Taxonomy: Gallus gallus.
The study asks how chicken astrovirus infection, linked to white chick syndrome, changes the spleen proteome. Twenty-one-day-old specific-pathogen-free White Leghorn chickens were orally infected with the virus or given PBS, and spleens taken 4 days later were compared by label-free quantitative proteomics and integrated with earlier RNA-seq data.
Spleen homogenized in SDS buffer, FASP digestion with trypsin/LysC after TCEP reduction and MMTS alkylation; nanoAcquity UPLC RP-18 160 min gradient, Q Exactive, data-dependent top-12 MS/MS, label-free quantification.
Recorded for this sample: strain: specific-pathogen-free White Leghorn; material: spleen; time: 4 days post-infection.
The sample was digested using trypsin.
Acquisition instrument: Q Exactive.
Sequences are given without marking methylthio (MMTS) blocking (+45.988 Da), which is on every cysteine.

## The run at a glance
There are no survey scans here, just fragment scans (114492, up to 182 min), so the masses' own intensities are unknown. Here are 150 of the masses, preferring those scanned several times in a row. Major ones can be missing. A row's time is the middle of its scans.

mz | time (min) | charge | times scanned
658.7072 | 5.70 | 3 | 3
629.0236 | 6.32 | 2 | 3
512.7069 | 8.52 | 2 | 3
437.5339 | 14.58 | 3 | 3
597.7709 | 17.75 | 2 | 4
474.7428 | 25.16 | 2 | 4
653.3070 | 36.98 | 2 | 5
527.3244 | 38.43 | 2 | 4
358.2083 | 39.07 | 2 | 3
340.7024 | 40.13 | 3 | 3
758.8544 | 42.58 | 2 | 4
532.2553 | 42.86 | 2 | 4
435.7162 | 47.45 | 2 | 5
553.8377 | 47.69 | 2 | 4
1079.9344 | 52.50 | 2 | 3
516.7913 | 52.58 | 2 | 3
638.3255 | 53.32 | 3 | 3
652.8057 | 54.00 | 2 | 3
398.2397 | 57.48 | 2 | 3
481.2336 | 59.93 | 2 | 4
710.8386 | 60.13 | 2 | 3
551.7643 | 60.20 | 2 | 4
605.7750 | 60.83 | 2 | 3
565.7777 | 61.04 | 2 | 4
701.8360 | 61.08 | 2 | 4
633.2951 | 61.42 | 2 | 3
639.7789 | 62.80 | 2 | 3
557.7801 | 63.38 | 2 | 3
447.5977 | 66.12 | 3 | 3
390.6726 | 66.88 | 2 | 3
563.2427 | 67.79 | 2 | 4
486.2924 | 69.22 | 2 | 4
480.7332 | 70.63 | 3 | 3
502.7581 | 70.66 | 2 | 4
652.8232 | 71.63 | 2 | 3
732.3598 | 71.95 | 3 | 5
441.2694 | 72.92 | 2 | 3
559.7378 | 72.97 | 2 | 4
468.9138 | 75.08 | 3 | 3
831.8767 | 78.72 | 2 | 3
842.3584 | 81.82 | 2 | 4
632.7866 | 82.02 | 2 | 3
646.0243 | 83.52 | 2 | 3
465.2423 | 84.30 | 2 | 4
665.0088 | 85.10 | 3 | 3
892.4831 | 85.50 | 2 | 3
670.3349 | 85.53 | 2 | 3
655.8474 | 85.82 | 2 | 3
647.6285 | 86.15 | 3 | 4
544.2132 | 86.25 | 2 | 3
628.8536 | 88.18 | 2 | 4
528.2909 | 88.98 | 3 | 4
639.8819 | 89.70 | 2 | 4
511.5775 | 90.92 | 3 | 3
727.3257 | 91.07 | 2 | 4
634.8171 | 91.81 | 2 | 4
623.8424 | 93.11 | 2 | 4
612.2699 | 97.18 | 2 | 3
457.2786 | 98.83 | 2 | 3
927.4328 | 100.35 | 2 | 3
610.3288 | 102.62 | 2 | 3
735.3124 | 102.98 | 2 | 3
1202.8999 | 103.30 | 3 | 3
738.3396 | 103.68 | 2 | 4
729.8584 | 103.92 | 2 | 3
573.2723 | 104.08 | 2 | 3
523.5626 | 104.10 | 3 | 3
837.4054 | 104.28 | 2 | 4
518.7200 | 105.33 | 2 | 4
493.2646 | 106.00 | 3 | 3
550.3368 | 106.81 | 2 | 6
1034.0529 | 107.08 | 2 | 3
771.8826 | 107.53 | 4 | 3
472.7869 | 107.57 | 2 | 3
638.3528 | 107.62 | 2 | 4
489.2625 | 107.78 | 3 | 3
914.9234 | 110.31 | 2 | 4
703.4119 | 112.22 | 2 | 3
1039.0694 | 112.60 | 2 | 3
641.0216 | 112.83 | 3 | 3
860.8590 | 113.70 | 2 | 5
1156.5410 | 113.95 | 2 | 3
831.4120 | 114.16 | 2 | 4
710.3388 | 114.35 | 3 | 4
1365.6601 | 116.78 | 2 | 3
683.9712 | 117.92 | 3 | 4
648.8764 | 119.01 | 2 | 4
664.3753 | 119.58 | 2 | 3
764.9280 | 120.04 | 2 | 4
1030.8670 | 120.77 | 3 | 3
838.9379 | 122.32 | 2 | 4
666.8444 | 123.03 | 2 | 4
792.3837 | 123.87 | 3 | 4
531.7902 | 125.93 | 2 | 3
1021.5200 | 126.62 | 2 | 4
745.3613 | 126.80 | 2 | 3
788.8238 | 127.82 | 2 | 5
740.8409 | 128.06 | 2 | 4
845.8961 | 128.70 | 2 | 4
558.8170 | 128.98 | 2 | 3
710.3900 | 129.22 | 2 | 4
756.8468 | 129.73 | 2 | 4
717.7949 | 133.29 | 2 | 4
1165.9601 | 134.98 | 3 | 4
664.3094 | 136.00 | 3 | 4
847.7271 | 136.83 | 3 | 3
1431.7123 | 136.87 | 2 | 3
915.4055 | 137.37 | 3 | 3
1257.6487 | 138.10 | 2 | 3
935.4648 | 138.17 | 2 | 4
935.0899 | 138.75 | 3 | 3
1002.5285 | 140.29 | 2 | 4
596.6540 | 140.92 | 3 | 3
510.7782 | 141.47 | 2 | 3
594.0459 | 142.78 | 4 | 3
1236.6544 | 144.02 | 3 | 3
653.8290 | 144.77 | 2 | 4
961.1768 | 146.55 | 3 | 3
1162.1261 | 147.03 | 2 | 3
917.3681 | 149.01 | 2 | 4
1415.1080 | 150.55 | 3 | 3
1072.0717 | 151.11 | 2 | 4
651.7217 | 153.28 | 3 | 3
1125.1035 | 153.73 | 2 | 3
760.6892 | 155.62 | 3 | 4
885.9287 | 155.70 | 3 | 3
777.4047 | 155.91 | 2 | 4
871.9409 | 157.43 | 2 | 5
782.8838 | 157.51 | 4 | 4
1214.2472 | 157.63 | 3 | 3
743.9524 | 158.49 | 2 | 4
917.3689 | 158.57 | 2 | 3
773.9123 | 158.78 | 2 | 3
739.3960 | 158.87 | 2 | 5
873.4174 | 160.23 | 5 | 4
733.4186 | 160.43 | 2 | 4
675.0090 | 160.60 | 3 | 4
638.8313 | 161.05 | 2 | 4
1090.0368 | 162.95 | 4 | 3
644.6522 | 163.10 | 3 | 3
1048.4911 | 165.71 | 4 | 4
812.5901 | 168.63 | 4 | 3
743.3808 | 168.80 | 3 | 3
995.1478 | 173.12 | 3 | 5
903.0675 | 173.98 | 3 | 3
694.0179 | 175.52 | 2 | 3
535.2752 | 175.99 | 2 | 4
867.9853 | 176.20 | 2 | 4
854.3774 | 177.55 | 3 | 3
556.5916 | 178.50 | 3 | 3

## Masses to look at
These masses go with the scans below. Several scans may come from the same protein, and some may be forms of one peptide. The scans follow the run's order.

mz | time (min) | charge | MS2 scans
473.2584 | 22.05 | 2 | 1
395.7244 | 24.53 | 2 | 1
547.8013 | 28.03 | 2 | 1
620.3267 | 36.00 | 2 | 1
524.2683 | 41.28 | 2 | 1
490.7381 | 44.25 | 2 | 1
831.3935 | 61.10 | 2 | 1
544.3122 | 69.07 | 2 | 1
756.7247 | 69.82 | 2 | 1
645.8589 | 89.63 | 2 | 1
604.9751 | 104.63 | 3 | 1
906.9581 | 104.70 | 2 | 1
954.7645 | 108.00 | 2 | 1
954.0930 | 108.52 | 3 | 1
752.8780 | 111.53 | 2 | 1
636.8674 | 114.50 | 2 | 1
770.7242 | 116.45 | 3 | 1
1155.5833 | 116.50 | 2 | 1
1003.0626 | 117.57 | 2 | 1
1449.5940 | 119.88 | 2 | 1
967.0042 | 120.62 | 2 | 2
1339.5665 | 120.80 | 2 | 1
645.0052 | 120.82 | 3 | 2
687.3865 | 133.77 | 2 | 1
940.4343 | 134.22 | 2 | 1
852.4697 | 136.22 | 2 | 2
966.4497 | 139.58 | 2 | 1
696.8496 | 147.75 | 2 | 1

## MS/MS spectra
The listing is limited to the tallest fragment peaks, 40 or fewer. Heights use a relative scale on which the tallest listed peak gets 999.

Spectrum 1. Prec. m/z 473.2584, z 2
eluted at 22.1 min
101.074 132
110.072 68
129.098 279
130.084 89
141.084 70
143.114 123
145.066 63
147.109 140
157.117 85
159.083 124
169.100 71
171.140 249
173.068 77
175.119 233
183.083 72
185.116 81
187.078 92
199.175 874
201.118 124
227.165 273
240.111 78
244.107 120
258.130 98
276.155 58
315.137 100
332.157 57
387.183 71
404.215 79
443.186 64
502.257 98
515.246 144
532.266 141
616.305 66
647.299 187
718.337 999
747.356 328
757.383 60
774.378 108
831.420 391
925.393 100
Top hit: ILADQQEK selected as M+1
Estimated confidence: firm, 99%
Identified fragments: 130.084 (y(1)-NH3), 258.130 (y(4)-NH3++), 276.155 (y(2)), 387.183 (y(3)-NH3), 404.215 (y(3)), 443.186 (internal ADQQ), 515.246 (y(4)-NH3), 647.299 (y(5)), 718.337 (y(6)), 831.420 (y(7))

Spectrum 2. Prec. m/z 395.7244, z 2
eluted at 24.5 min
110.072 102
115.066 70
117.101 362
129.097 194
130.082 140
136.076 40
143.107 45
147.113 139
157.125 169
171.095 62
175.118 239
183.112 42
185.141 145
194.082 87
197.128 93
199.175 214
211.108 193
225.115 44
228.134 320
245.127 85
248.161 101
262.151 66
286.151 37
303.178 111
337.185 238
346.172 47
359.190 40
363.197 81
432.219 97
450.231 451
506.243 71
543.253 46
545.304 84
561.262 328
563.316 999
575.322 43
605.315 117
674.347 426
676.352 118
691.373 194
Top hit: VQLSTSR
Estimated confidence: firm, 99%
Identified fragments: 175.118 (y(1)), 211.108 (b(2)-NH3), 228.134 (b(2)), 245.127 (y(2)-NH3), 262.151 (y(2)), 337.185 (y(6)-H2O++), 346.172 (y(3)-NH3), 363.197 (y(3)), 432.219 (y(4)-H2O), 450.231 (y(4)), 545.304 (y(5)-H2O), 563.316 (y(5)), 674.347 (y(6)-NH3), 691.373 (y(6))

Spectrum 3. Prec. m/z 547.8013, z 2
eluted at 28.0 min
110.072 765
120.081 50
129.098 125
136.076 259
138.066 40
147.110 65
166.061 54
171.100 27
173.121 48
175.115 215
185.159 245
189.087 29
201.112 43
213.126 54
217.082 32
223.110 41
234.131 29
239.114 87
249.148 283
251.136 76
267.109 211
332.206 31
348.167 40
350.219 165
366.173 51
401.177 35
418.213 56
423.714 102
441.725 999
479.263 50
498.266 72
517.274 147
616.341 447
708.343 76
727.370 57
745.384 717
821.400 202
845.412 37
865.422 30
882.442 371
Top hit: VIHEVVNER
Estimated confidence: firm, 99%
Identified fragments: 110.072 (immonium H), 239.114 (internal HE-CO), 267.109 (internal HE), 332.206 (b(3)-H2O), 350.219 (b(3)), 401.177 (y(3)-NH3), 441.725 (y(7)++), 479.263 (b(4)), 498.266 (y(8)++), 517.274 (y(4)), 616.341 (y(5)), 727.370 (y(6)-H2O), 745.384 (y(6)), 865.422 (y(7)-NH3), 882.442 (y(7))

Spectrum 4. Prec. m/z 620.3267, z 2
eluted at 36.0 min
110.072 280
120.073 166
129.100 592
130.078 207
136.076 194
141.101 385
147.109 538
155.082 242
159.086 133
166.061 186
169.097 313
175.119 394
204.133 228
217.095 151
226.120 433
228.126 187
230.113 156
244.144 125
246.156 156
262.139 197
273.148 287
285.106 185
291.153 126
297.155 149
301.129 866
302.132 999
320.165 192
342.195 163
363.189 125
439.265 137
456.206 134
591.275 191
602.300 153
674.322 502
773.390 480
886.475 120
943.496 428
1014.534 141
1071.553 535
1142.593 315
Top hit: PAGAGLVGQENAR
Estimated confidence: firm, 99%
Identified fragments: 141.101 (a(2)), 169.097 (b(2)), 175.119 (y(1)), 226.120 (b(3)), 246.156 (y(2)), 297.155 (b(4)), 674.322 (y(6)), 773.390 (y(7)), 886.475 (y(8)), 943.496 (y(9)), 1014.534 (y(10)), 1071.553 (y(11)), 1142.593 (y(12))

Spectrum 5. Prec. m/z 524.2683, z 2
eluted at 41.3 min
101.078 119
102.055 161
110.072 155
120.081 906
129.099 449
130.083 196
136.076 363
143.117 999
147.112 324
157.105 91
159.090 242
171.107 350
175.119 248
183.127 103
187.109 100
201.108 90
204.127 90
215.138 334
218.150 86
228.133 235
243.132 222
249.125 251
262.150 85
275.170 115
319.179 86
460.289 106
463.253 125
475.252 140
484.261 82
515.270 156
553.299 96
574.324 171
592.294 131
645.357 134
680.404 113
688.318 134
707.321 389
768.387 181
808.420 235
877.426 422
Top hit: GLGLDESGTAK
Estimated confidence: firm, 99%
Identified fragments: 102.055 (immonium E), 143.117 (a(2)), 147.112 (y(1)), 218.150 (y(2)), 228.133 (b(3)), 463.253 (y(5)), 515.270 (parent-H2O++), 592.294 (y(6)), 707.321 (y(7)), 877.426 (y(9))

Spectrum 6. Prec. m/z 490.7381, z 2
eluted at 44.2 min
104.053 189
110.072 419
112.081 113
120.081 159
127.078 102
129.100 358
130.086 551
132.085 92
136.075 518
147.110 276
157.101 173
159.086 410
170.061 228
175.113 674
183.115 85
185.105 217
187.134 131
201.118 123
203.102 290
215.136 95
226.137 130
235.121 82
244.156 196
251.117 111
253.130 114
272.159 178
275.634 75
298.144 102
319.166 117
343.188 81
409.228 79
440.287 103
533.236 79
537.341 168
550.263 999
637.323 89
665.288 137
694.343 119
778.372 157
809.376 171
Top hit: TTLDPYDR
Estimated confidence: tentative, 60%
Other candidates: something unlisted (tentative, 40%)
Identified fragments: 136.075 (immonium Y), 203.102 (b(2)), 275.634 (y(4)++), 533.236 (y(4)-NH3), 550.263 (y(4)), 665.288 (y(5)), 778.372 (y(6))

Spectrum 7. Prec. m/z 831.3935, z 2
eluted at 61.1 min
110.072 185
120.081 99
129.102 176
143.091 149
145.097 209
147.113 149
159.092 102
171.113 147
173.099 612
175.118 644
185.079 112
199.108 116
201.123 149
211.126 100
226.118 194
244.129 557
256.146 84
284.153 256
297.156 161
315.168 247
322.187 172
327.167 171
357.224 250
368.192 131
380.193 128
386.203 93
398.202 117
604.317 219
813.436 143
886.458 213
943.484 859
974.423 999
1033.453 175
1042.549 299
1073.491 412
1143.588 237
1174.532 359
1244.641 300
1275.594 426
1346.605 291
Top hit: TAAAATTVGEAYTYDR selected as M+1
Estimated confidence: good, 90%
Identified fragments: 145.097 (a(2)), 175.118 (y(1)), 201.123 (internal TV), 226.118 (b(3)-H2O), 244.129 (b(3)), 297.156 (b(4)-H2O), 315.168 (b(4)), 368.192 (b(5)-H2O), 386.203 (b(5)), 974.423 (y(8)), 1073.491 (y(9)), 1174.532 (y(10)), 1275.594 (y(11)), 1346.605 (y(12))

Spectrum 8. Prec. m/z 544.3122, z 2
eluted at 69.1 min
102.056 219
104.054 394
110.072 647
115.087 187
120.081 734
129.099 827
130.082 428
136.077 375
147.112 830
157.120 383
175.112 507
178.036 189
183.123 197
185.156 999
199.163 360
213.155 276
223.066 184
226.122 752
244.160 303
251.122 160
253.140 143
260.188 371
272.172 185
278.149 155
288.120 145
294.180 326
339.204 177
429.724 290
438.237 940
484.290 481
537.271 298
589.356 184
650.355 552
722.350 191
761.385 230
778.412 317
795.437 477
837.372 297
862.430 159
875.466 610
Top hit: IVPQITSAMK
Estimated confidence: firm, 99%
Identified fragments: 104.054 (immonium M), 147.112 (y(1)), 339.204 (internal PQI), 429.724 (y(8)-NH3++), 438.237 (y(8)++), 537.271 (y(5)), 650.355 (y(6)), 761.385 (y(7)-NH3), 778.412 (y(7)), 875.466 (y(8))

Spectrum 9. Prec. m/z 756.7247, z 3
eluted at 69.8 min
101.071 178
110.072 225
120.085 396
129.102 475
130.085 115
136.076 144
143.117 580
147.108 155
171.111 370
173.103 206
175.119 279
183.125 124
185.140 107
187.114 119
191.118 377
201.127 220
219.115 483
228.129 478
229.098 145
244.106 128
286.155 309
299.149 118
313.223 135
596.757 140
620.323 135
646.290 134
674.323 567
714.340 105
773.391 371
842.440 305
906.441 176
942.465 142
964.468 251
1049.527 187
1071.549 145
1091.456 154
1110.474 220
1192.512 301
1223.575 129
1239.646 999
Against scan 4, this peptide measures about 1028.51 Da heavier. Shared peaks include scan 4's y(1), y(6), y(7) and y(11).
Top hit: GLGLDESGTAKPAGAGLVGQENAR
Estimated confidence: good, 90%
Identified fragments: 101.071 (immonium Q), 143.117 (a(2)), 171.111 (b(2)), 175.119 (y(1)), 620.323 (y(13)++), 674.323 (y(6)), 773.391 (y(7)), 842.440 (y(18)++), 964.468 (y(20)++), 1049.527 (y(22)++), 1071.549 (y(11)), 1239.646 (y(13))

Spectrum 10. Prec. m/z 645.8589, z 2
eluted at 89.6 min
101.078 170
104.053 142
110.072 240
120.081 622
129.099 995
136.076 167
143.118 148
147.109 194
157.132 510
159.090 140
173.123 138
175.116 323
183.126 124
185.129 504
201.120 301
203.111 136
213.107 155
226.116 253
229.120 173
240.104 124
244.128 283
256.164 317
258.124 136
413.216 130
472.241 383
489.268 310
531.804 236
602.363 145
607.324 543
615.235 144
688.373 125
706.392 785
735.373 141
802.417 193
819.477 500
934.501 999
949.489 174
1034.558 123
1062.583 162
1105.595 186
Top hit: LDKDIVSLMTR
Estimated confidence: firm, 99%
Identified fragments: 104.053 (immonium M), 175.116 (y(1)), 229.120 (b(2)), 244.128 (internal DK), 472.241 (b(4)), 531.804 (y(9)++), 607.324 (y(5)), 706.392 (y(6)), 819.477 (y(7)), 934.501 (y(8))

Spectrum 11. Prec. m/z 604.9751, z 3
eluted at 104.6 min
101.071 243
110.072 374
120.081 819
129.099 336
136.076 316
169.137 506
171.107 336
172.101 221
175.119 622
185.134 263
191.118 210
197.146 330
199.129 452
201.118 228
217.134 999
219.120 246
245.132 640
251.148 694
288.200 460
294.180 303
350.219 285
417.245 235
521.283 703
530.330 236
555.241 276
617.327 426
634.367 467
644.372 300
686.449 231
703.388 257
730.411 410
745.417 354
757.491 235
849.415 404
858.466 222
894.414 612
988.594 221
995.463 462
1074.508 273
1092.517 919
Top hit: LHVGNISPTCTNLELR
Estimated confidence: firm, 99%
Identified fragments: 110.072 (immonium H), 175.119 (y(1)), 251.148 (b(2)), 288.200 (y(2)), 350.219 (b(3)), 417.245 (y(3)), 521.283 (b(5)), 530.330 (y(4)), 634.367 (b(6)), 644.372 (y(5)), 703.388 (b(7)-H2O), 745.417 (y(6)), 894.414 (y(7)), 995.463 (y(8)), 1074.508 (y(9)-H2O), 1092.517 (y(9))

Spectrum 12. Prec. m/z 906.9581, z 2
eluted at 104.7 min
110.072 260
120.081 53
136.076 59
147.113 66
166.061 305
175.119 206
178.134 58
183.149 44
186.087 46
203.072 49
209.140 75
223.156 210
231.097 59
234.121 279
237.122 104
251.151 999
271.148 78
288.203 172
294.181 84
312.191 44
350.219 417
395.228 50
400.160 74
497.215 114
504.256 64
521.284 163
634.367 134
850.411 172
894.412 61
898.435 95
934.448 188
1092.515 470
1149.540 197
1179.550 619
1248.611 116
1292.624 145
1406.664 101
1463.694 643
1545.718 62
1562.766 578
The same neutral mass as scan 11, in a different charge state and at about the same time. The peaks in common include that scan's b(2), b(3), b(5), b(6), y(1), y(2), y(7) and y(9).
Top hit: LHVGNISPTCTNLELR
Estimated confidence: firm, 99%
Identified fragments: 110.072 (immonium H), 175.119 (y(1)), 223.156 (a(2)), 251.151 (b(2)), 288.203 (y(2)), 350.219 (b(3)), 504.256 (b(5)-NH3), 521.284 (b(5)), 634.367 (b(6)), 850.411 (y(15)++), 894.412 (y(7)), 898.435 (parent-NH3++), 1092.515 (y(9)), 1179.550 (y(10)), 1292.624 (y(11)), 1406.664 (y(12)), 1463.694 (y(13)), 1562.766 (y(14))

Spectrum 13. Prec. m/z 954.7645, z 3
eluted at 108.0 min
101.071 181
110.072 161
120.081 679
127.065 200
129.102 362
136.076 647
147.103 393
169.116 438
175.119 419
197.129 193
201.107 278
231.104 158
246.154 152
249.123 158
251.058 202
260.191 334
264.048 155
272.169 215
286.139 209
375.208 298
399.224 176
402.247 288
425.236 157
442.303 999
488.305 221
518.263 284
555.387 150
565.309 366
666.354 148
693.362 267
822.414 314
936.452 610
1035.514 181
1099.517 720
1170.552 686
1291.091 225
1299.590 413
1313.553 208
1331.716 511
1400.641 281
Top hit: ECPVDRPGQVADFTEAYNEQYGAVR selected as M+2
Estimated confidence: good, 90%
Identified fragments: 101.071 (immonium Q), 120.081 (immonium F), 136.076 (immonium Y), 175.119 (y(1)), 197.129 (internal PV), 249.123 (internal FT), 286.139 (internal VAD), 402.247 (y(4)), 565.309 (y(5)), 693.362 (y(6)), 822.414 (y(7)), 936.452 (y(8)), 1099.517 (y(9)), 1170.552 (y(10)), 1299.590 (y(11)), 1313.553 (b(12)), 1400.641 (y(12))

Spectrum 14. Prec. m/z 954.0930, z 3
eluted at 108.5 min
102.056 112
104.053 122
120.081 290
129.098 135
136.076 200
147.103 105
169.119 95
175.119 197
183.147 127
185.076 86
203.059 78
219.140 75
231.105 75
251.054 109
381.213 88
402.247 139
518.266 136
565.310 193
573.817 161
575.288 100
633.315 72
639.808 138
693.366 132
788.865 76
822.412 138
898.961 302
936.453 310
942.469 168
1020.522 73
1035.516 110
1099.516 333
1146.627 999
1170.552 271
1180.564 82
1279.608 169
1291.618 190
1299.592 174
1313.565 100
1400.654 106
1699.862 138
Top hit: ECPVDRPGQVADFTEAYNEQYGAVR
Estimated confidence: firm, 99%
Identified fragments: 102.056 (a(1)), 120.081 (immonium F), 136.076 (immonium Y), 175.119 (y(1)), 251.054 (a(2)), 402.247 (y(4)), 565.310 (y(5)), 693.366 (y(6)), 822.412 (y(7)), 936.453 (y(8)), 1099.516 (y(9)), 1170.552 (y(10)), 1291.618 (y(23)++), 1299.592 (y(11)), 1313.565 (b(12)), 1400.654 (y(12))

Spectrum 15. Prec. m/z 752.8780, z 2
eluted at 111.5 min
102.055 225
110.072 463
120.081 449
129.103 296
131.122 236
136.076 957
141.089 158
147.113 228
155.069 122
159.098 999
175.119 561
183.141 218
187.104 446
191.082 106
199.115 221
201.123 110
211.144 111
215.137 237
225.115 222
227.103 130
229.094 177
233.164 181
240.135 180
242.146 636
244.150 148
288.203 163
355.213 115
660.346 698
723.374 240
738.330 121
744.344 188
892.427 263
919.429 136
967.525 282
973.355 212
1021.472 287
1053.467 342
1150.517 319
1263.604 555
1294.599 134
Top hit: LQLEETMPSPFGR
Estimated confidence: firm, 99%
Identified fragments: 102.055 (immonium E), 120.081 (immonium F), 175.119 (y(1)), 242.146 (b(2)), 660.346 (y(6)), 892.427 (y(8)), 1021.472 (y(9)), 1150.517 (y(10)), 1263.604 (y(11))

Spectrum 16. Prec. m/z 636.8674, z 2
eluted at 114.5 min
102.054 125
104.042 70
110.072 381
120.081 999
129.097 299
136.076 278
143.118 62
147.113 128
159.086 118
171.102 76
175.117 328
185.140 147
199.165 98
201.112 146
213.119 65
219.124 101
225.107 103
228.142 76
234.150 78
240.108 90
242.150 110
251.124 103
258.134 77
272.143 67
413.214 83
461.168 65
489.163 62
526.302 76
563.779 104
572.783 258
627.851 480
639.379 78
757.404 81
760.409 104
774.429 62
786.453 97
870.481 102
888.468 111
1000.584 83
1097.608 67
Top hit: RDLIQMLVQR selected as M+1
Estimated confidence: fair, 70%
Other candidates: something unlisted (speculative, 30%)
Identified fragments: 175.117 (y(1)), 627.851 (parent-NH3++), 757.404 (b(6)), 774.429 (y(6)), 870.481 (b(7)), 1000.584 (y(8)), 1097.608 (b(9))

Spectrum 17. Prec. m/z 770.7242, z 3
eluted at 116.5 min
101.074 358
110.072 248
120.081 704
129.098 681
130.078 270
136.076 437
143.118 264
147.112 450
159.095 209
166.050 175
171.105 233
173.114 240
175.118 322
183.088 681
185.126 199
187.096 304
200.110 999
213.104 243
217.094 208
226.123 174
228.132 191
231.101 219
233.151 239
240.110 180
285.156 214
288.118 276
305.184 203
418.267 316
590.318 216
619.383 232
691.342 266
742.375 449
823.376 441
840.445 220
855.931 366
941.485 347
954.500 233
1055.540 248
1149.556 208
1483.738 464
Top hit: AQTEGINISEEALNHLGDIGTK
Estimated confidence: good, 90%
Identified fragments: 110.072 (immonium H), 147.112 (y(1)), 285.156 (internal GIN), 288.118 (internal TEG), 305.184 (y(3)), 418.267 (y(4)), 590.318 (y(6)), 742.375 (y(14)++), 840.445 (y(8)), 855.931 (y(16)++), 954.500 (y(9)), 1483.738 (y(14))

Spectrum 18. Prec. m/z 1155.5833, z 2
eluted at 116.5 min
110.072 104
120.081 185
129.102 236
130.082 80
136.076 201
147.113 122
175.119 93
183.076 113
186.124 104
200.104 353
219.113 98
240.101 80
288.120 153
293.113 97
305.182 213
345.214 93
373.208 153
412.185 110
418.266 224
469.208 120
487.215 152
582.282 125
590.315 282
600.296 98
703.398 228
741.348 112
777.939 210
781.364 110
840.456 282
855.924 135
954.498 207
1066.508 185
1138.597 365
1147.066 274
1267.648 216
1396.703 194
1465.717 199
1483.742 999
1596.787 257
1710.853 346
The same neutral mass as scan 17, in a different charge state and at about the same time. Shared peaks include that scan's y(1), y(3), y(4), y(6), y(8), y(9), y(14) and y(16)++.
Top hit: AQTEGINISEEALNHLGDIGTK
Estimated confidence: firm, 99%
Identified fragments: 110.072 (immonium H), 129.102 (y(1)-H2O), 147.113 (y(1)), 183.076 (b(2)-NH3), 200.104 (b(2)), 288.120 (internal TEG), 305.182 (y(3)), 412.185 (b(4)-H2O), 418.266 (y(4)), 469.208 (b(5)-H2O), 487.215 (b(5)), 582.282 (b(6)-H2O), 590.315 (y(6)), 600.296 (b(6)), 703.398 (y(7)), 840.456 (y(8)), 855.924 (y(16)++), 954.498 (y(9)), 1147.066 (parent-NH3++), 1267.648 (y(12)), 1396.703 (y(13)), 1465.717 (y(14)-H2O), 1483.742 (y(14)), 1710.853 (y(16))

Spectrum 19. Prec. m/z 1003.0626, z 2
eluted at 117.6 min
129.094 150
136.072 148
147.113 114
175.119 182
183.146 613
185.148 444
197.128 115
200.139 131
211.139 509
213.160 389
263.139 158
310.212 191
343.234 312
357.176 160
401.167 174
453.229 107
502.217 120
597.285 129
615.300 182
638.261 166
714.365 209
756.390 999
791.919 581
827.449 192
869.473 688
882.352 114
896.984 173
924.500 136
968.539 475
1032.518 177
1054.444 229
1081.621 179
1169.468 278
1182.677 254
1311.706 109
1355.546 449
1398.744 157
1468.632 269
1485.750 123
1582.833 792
Top hit: IVPLPSSETLVLPNSDPVK
Estimated confidence: firm, 99%
Identified fragments: 147.113 (y(1)), 197.128 (internal VP), 213.160 (b(2)), 310.212 (b(3)), 343.234 (y(3)), 401.167 (internal PSSE), 502.217 (internal PSSET), 615.300 (internal PSSETL), 756.390 (y(7)), 791.919 (y(15)++), 869.473 (y(8)), 896.984 (y(17)++), 924.500 (b(9)), 968.539 (y(9)), 1081.621 (y(10)), 1182.677 (y(11)), 1311.706 (y(12)), 1398.744 (y(13)), 1582.833 (y(15))

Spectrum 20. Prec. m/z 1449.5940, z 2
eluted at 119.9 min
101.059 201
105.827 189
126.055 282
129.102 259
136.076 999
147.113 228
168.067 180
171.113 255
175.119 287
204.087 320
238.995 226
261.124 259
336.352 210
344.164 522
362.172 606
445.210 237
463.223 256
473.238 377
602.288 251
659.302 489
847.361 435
Top hit: TPYTAGYGETMYYDDAYSGMADYYK selected as M+2
Estimated confidence: good, 90%
Identified fragments: 129.102 (y(1)-H2O), 136.076 (immonium Y), 147.113 (y(1)), 171.113 (a(2)), 261.124 (internal PY), 344.164 (b(3)-H2O), 362.172 (b(3)), 445.210 (b(4)-H2O), 463.223 (b(4)), 473.238 (y(3)), 659.302 (y(5)), 847.361 (y(7))

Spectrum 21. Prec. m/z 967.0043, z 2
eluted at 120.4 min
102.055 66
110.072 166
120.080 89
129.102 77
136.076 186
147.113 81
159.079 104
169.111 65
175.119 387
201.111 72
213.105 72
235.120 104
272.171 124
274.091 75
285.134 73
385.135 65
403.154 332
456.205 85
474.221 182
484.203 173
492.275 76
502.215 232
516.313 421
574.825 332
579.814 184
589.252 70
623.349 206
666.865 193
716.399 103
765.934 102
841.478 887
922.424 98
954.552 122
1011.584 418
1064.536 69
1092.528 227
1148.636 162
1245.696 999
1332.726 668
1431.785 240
Top hit: GTEDVVSPHGIPLDLLDR
Estimated confidence: firm, 99%
Identified fragments: 102.055 (immonium E), 110.072 (immonium H), 159.079 (b(2)), 175.119 (y(1)), 235.120 (internal PH), 385.135 (b(4)-H2O), 474.221 (a(5)), 484.203 (b(5)-H2O), 502.215 (b(5)), 516.313 (y(4)), 574.825 (y(10)++), 623.349 (y(11)++), 666.865 (y(12)++), 716.399 (y(13)++), 765.934 (y(14)++), 841.478 (y(7)), 922.424 (b(9)), 954.552 (y(8)), 1011.584 (y(9)), 1064.536 (a(11)), 1092.528 (b(11)), 1148.636 (y(10)), 1245.696 (y(11)), 1332.726 (y(12)), 1431.785 (y(13))

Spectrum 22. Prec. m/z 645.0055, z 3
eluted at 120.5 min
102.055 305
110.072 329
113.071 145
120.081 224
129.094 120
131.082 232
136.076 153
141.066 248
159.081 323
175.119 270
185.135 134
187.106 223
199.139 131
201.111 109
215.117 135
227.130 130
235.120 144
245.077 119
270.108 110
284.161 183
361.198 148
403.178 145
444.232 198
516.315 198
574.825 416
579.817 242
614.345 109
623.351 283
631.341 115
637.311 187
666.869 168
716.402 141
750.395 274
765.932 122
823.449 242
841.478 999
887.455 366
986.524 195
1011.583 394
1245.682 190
The same neutral mass as scan 21, at another charge and at about the same time. Recurring here: that scan's y(4), y(7), y(9), y(10)++, y(11)++, y(12)++, y(13)++ and y(14)++.
Top hit: GTEDVVSPHGIPLDLLDR
Estimated confidence: firm, 99%
Identified fragments: 102.055 (immonium E), 110.072 (immonium H), 131.082 (a(2)), 141.066 (b(2)-H2O), 175.119 (y(1)), 187.106 (internal VS), 235.120 (internal PH), 245.077 (internal ED), 270.108 (b(3)-H2O), 284.161 (internal VSP), 516.315 (y(4)), 574.825 (y(10)++), 614.345 (y(11)-H2O++), 623.351 (y(11)++), 631.341 (y(5)), 666.869 (y(12)++), 716.402 (y(13)++), 765.932 (y(14)++), 823.449 (y(15)++), 841.478 (y(7)), 1011.583 (y(9))
Likely also present: TSIVHLFEWR, charge 2, m/z 644.35; its peaks: 361.198 (y(2)), 637.311 (y(4)), 750.395 (y(5)), 887.455 (y(6)), 986.524 (y(7))

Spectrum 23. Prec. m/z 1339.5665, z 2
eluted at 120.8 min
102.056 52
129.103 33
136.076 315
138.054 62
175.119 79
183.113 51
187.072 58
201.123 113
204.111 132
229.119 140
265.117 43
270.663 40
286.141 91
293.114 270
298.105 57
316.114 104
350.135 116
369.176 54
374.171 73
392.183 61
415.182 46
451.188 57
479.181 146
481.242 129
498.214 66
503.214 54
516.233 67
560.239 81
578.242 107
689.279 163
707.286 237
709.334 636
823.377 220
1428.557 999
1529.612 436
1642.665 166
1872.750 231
Top hit: EVYEGEVTELTPCETENPMGGYGK
Estimated confidence: good, 90%
Identified fragments: 102.056 (a(1)), 129.103 (y(1)-H2O), 136.076 (immonium Y), 187.072 (internal EG), 201.123 (a(2)), 229.119 (b(2)), 265.117 (internal YE-CO), 286.141 (internal GEV), 293.114 (internal YE), 298.105 (internal EGE-H2O), 316.114 (internal EGE), 350.135 (internal YEG), 374.171 (b(3)-H2O), 392.183 (b(3)), 415.182 (internal EGEV), 479.181 (internal YEGE), 481.242 (y(5)), 503.214 (b(4)-H2O), 560.239 (b(5)-H2O), 578.242 (b(5)), 689.279 (b(6)-H2O), 707.286 (b(6)), 709.334 (y(7)), 823.377 (y(8)), 1428.557 (y(13)), 1529.612 (y(14)), 1642.665 (y(15)), 1872.750 (y(17))

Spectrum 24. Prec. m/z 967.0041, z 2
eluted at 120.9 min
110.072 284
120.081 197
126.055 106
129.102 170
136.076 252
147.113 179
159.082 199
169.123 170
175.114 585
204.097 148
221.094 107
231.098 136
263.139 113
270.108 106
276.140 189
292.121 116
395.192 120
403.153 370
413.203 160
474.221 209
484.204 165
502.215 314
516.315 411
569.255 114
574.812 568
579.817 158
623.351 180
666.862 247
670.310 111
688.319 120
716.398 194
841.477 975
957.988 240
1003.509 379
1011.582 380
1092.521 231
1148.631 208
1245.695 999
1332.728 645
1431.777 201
The same precursor as scan 21. Shared peaks include scan 21's y(9), y(10), y(11), y(11)++, y(12), y(12)++, y(13) and y(13)++.
Top hit: GTEDVVSPHGIPLDLLDR
Estimated confidence: good, 90%
Identified fragments: 110.072 (immonium H), 231.098 (internal TE), 270.108 (b(3)-H2O), 403.153 (b(4)), 474.221 (a(5)), 484.204 (b(5)-H2O), 502.215 (b(5)), 516.315 (y(4)), 623.351 (y(11)++), 666.862 (y(12)++), 670.310 (b(7)-H2O), 688.319 (b(7)), 716.398 (y(13)++), 841.477 (y(7)), 957.988 (parent-H2O++), 1011.582 (y(9)), 1092.521 (b(11)), 1148.631 (y(10)), 1245.695 (y(11)), 1332.728 (y(12)), 1431.777 (y(13))

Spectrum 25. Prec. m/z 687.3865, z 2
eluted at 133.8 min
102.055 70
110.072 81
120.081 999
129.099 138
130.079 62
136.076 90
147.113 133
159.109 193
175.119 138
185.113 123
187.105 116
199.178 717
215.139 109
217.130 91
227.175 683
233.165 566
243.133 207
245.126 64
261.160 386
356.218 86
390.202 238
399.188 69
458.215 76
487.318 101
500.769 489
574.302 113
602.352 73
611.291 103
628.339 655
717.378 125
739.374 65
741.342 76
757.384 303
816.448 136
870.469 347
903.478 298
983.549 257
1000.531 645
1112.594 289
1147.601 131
Top hit: LLFPSVDDNLLK
Estimated confidence: firm, 99%
Identified fragments: 120.081 (immonium F), 147.113 (y(1)), 199.178 (a(2)), 227.175 (b(2)), 399.188 (internal PSVD), 500.769 (y(9)++), 574.302 (y(10)++), 602.352 (y(5)), 717.378 (y(6)), 816.448 (y(7)), 903.478 (y(8)), 1000.531 (y(9)), 1147.601 (y(10))
Likely also present: FLELLEPLNER, charge 2, m/z 686.88; its peaks: 175.119 (y(1)), 261.160 (b(2)), 390.202 (b(3)), 628.339 (y(5)), 757.384 (y(6)), 870.469 (y(7)), 983.549 (y(8)), 1112.594 (y(9))

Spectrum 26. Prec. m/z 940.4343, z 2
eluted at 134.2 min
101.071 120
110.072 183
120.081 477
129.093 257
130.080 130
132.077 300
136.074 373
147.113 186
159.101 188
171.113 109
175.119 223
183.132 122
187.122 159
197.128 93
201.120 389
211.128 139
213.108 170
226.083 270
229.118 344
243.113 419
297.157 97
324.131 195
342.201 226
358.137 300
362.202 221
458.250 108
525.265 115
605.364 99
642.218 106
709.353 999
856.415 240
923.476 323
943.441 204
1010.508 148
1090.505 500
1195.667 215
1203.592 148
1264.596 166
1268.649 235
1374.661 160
Top hit: NQDFGNIFSFPSYSQK selected as M+1
Estimated confidence: firm, 99%
Identified fragments: 101.071 (immonium Q), 120.081 (immonium F), 136.074 (immonium Y), 147.113 (y(1)), 226.083 (b(2)-NH3), 243.113 (b(2)), 358.137 (b(3)), 362.202 (y(3)), 525.265 (y(4)), 709.353 (y(6)), 856.415 (y(7)), 943.441 (y(8)), 1090.505 (y(9)), 1203.592 (y(10)), 1374.661 (y(12))

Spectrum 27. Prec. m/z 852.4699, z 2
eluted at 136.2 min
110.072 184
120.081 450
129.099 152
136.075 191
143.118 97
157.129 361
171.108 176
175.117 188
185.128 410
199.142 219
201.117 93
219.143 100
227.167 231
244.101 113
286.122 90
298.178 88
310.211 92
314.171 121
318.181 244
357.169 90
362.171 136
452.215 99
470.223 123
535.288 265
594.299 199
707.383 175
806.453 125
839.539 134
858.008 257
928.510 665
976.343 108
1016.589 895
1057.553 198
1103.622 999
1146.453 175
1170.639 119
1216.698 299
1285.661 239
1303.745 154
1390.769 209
Top hit: ALESSISPIVIFASNR
Estimated confidence: firm, 99%
Identified fragments: 120.081 (immonium F), 175.117 (y(1)), 185.128 (b(2)), 298.178 (internal ISP), 310.211 (internal PIV), 314.171 (b(3)), 470.223 (b(5)-H2O), 594.299 (y(5)), 707.383 (y(6)), 806.453 (y(7)), 1016.589 (y(9)), 1103.622 (y(10)), 1216.698 (y(11)), 1303.745 (y(12)), 1390.769 (y(13))
Likely also present: AVFVDLEPTVIDEVR, charge 2, m/z 851.46; its peaks: 318.181 (b(3)), 928.510 (y(8)), 1057.553 (y(9)), 1170.639 (y(10)), 1285.661 (y(11))

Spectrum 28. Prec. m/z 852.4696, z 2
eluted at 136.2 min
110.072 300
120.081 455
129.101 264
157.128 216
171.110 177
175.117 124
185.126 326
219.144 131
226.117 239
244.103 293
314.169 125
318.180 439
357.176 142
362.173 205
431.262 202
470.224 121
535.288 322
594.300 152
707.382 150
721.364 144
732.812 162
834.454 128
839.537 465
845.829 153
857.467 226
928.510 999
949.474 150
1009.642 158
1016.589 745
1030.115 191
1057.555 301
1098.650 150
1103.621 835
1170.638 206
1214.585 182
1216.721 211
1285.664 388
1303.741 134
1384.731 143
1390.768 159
Same precursor as scan 27 and at about the same time. Recurring here: scan 27's y(1), y(5), y(6), y(9), y(10), y(11), y(12) and y(13).
Top hit: ALESSISPIVIFASNR
Estimated confidence: firm, 99%
Identified fragments: 120.081 (immonium F), 175.117 (y(1)), 185.126 (b(2)), 314.169 (b(3)), 431.262 (internal VIFA), 470.224 (b(5)-H2O), 594.300 (y(5)), 707.382 (y(6)), 1016.589 (y(9)), 1103.621 (y(10)), 1216.721 (y(11)), 1303.741 (y(12)), 1390.768 (y(13))
Likely also present: AVFVDLEPTVIDEVR, charge 2, m/z 851.46; its peaks: 318.180 (b(3)), 928.510 (y(8)), 1057.555 (y(9)), 1170.638 (y(10)), 1285.664 (y(11)), 1384.731 (y(12))

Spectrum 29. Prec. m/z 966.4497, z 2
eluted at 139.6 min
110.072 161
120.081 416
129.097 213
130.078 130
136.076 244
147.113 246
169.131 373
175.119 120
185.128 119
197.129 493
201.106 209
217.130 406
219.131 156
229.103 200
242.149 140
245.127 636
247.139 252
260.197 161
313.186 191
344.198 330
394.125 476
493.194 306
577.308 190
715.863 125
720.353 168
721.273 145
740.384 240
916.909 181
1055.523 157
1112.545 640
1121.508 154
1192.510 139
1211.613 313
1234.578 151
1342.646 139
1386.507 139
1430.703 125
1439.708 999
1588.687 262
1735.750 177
Top hit: VPFCPMVGSEVYSTEIK
Estimated confidence: firm, 99%
Identified fragments: 120.081 (immonium F), 136.076 (immonium Y), 147.113 (y(1)), 169.131 (a(2)), 197.129 (b(2)), 245.127 (internal PF), 260.197 (y(2)), 344.198 (b(3)), 394.125 (internal PFC), 493.194 (b(4)), 577.308 (y(5)), 720.353 (y(13)++), 721.273 (b(6)), 740.384 (y(6)), 916.909 (y(16)++), 1055.523 (y(9)), 1112.545 (y(10)), 1192.510 (b(11)), 1211.613 (y(11)), 1342.646 (y(12)), 1439.708 (y(13)), 1588.687 (y(14)), 1735.750 (y(15))

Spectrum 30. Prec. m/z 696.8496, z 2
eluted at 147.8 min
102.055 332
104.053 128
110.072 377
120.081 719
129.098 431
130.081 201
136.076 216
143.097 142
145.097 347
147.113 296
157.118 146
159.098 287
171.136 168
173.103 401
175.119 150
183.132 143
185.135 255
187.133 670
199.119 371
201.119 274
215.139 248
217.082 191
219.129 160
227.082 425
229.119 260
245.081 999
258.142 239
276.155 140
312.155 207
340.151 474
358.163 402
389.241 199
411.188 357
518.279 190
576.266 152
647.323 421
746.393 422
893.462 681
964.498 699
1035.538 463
Top hit: EDLAAFVEELEK
Estimated confidence: firm, 99%
Identified fragments: 102.055 (a(1)), 120.081 (immonium F), 147.113 (y(1)), 217.082 (a(2)), 229.119 (internal DL), 245.081 (b(2)), 258.142 (y(2)-H2O), 276.155 (y(2)), 340.151 (b(3)-H2O), 358.163 (b(3)), 389.241 (y(3)), 411.188 (b(4)-H2O), 518.279 (y(4)), 647.323 (y(5)), 746.393 (y(6)), 893.462 (y(7)), 964.498 (y(8)), 1035.538 (y(9))

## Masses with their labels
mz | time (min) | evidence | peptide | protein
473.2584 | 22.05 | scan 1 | ILADQQEK selected as M+1 | RUVBL1
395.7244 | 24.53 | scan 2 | VQLSTSR | RNA binding motif protein 4B (A0A8V0X364)
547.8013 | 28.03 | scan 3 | VIHEVVNER | TOP2B
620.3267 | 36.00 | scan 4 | PAGAGLVGQENAR | RUVBL1
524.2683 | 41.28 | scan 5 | GLGLDESGTAK | RUVBL1
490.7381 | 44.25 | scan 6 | TTLDPYDR (uncertain) | RNA binding motif protein 4B (A0A8V0X364), if the peptide is right
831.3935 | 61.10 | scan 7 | TAAAATTVGEAYTYDR selected as M+1 | RNA binding motif protein 4B (A0A8V0X364)
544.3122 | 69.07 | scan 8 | IVPQITSAMK | TOP2B
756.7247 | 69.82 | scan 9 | GLGLDESGTAKPAGAGLVGQENAR | RUVBL1
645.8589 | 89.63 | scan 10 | LDKDIVSLMTR | TOP2B
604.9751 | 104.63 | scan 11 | LHVGNISPTCTNLELR | RNA binding motif protein 4B (A0A8V0X364)
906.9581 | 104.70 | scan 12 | LHVGNISPTCTNLELR | RNA binding motif protein 4B (A0A8V0X364)
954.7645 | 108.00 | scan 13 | ECPVDRPGQVADFTEAYNEQYGAVR selected as M+2 | RNA binding motif protein 4B (A0A8V0X364)
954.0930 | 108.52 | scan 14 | ECPVDRPGQVADFTEAYNEQYGAVR | RNA binding motif protein 4B (A0A8V0X364)
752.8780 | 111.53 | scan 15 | LQLEETMPSPFGR | TOP2B
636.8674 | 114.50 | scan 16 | RDLIQMLVQR selected as M+1 (uncertain) | TOP2B, if the peptide is right
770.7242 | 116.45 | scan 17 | AQTEGINISEEALNHLGDIGTK | RUVBL1
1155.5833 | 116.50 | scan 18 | AQTEGINISEEALNHLGDIGTK | RUVBL1
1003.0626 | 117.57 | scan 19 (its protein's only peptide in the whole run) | IVPLPSSETLVLPNSDPVK | NCAPH (rests on one peptide)
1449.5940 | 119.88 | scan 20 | TPYTAGYGETMYYDDAYSGMADYYK selected as M+2 | RNA binding motif protein 4B (A0A8V0X364)
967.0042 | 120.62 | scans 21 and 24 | GTEDVVSPHGIPLDLLDR | RUVBL1
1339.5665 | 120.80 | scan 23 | EVYEGEVTELTPCETENPMGGYGK | RUVBL1
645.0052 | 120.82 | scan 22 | GTEDVVSPHGIPLDLLDR | RUVBL1
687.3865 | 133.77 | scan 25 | LLFPSVDDNLLK | TOP2B
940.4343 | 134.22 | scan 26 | NQDFGNIFSFPSYSQK selected as M+1 | TOP2B
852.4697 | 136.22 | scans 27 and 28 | ALESSISPIVIFASNR | RUVBL1
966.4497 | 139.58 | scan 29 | VPFCPMVGSEVYSTEIK | RUVBL1
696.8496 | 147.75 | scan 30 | EDLAAFVEELEK | TOP2B

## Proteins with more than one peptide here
- Scans 1, 4, 5, 9, 17, 18, 21, 22, 23, 24, 27, 28 and 29: 9 peptides of RuvB-like helicase (RUVBL1, A0A8V1AE58). These scans cover residues 23-46, 91-107, 129-152, 318-333, 340-357, 379-400 and 446-453 of its 478 residues.
- Scans 2, 7, 11, 12, 13, 14 and 20: 5 peptides of RNA binding motif protein 4B (LOC100859276, A0A8V0X364). These scans cover residues 80-95, 143-149, 174-223 and 325-340 of its 374 residues. Scan 6 may belong here too.
- Scans 3, 8, 10, 15, 25, 26 and 30: 7 peptides of DNA topoisomerase 2-beta (TOP2B, O42131). These scans cover residues 257-267, 314-322, 842-853, 1192-1203, 1233-1245, 1247-1256 and 1447-1462 of its 1627 residues. Scan 16 may belong here too.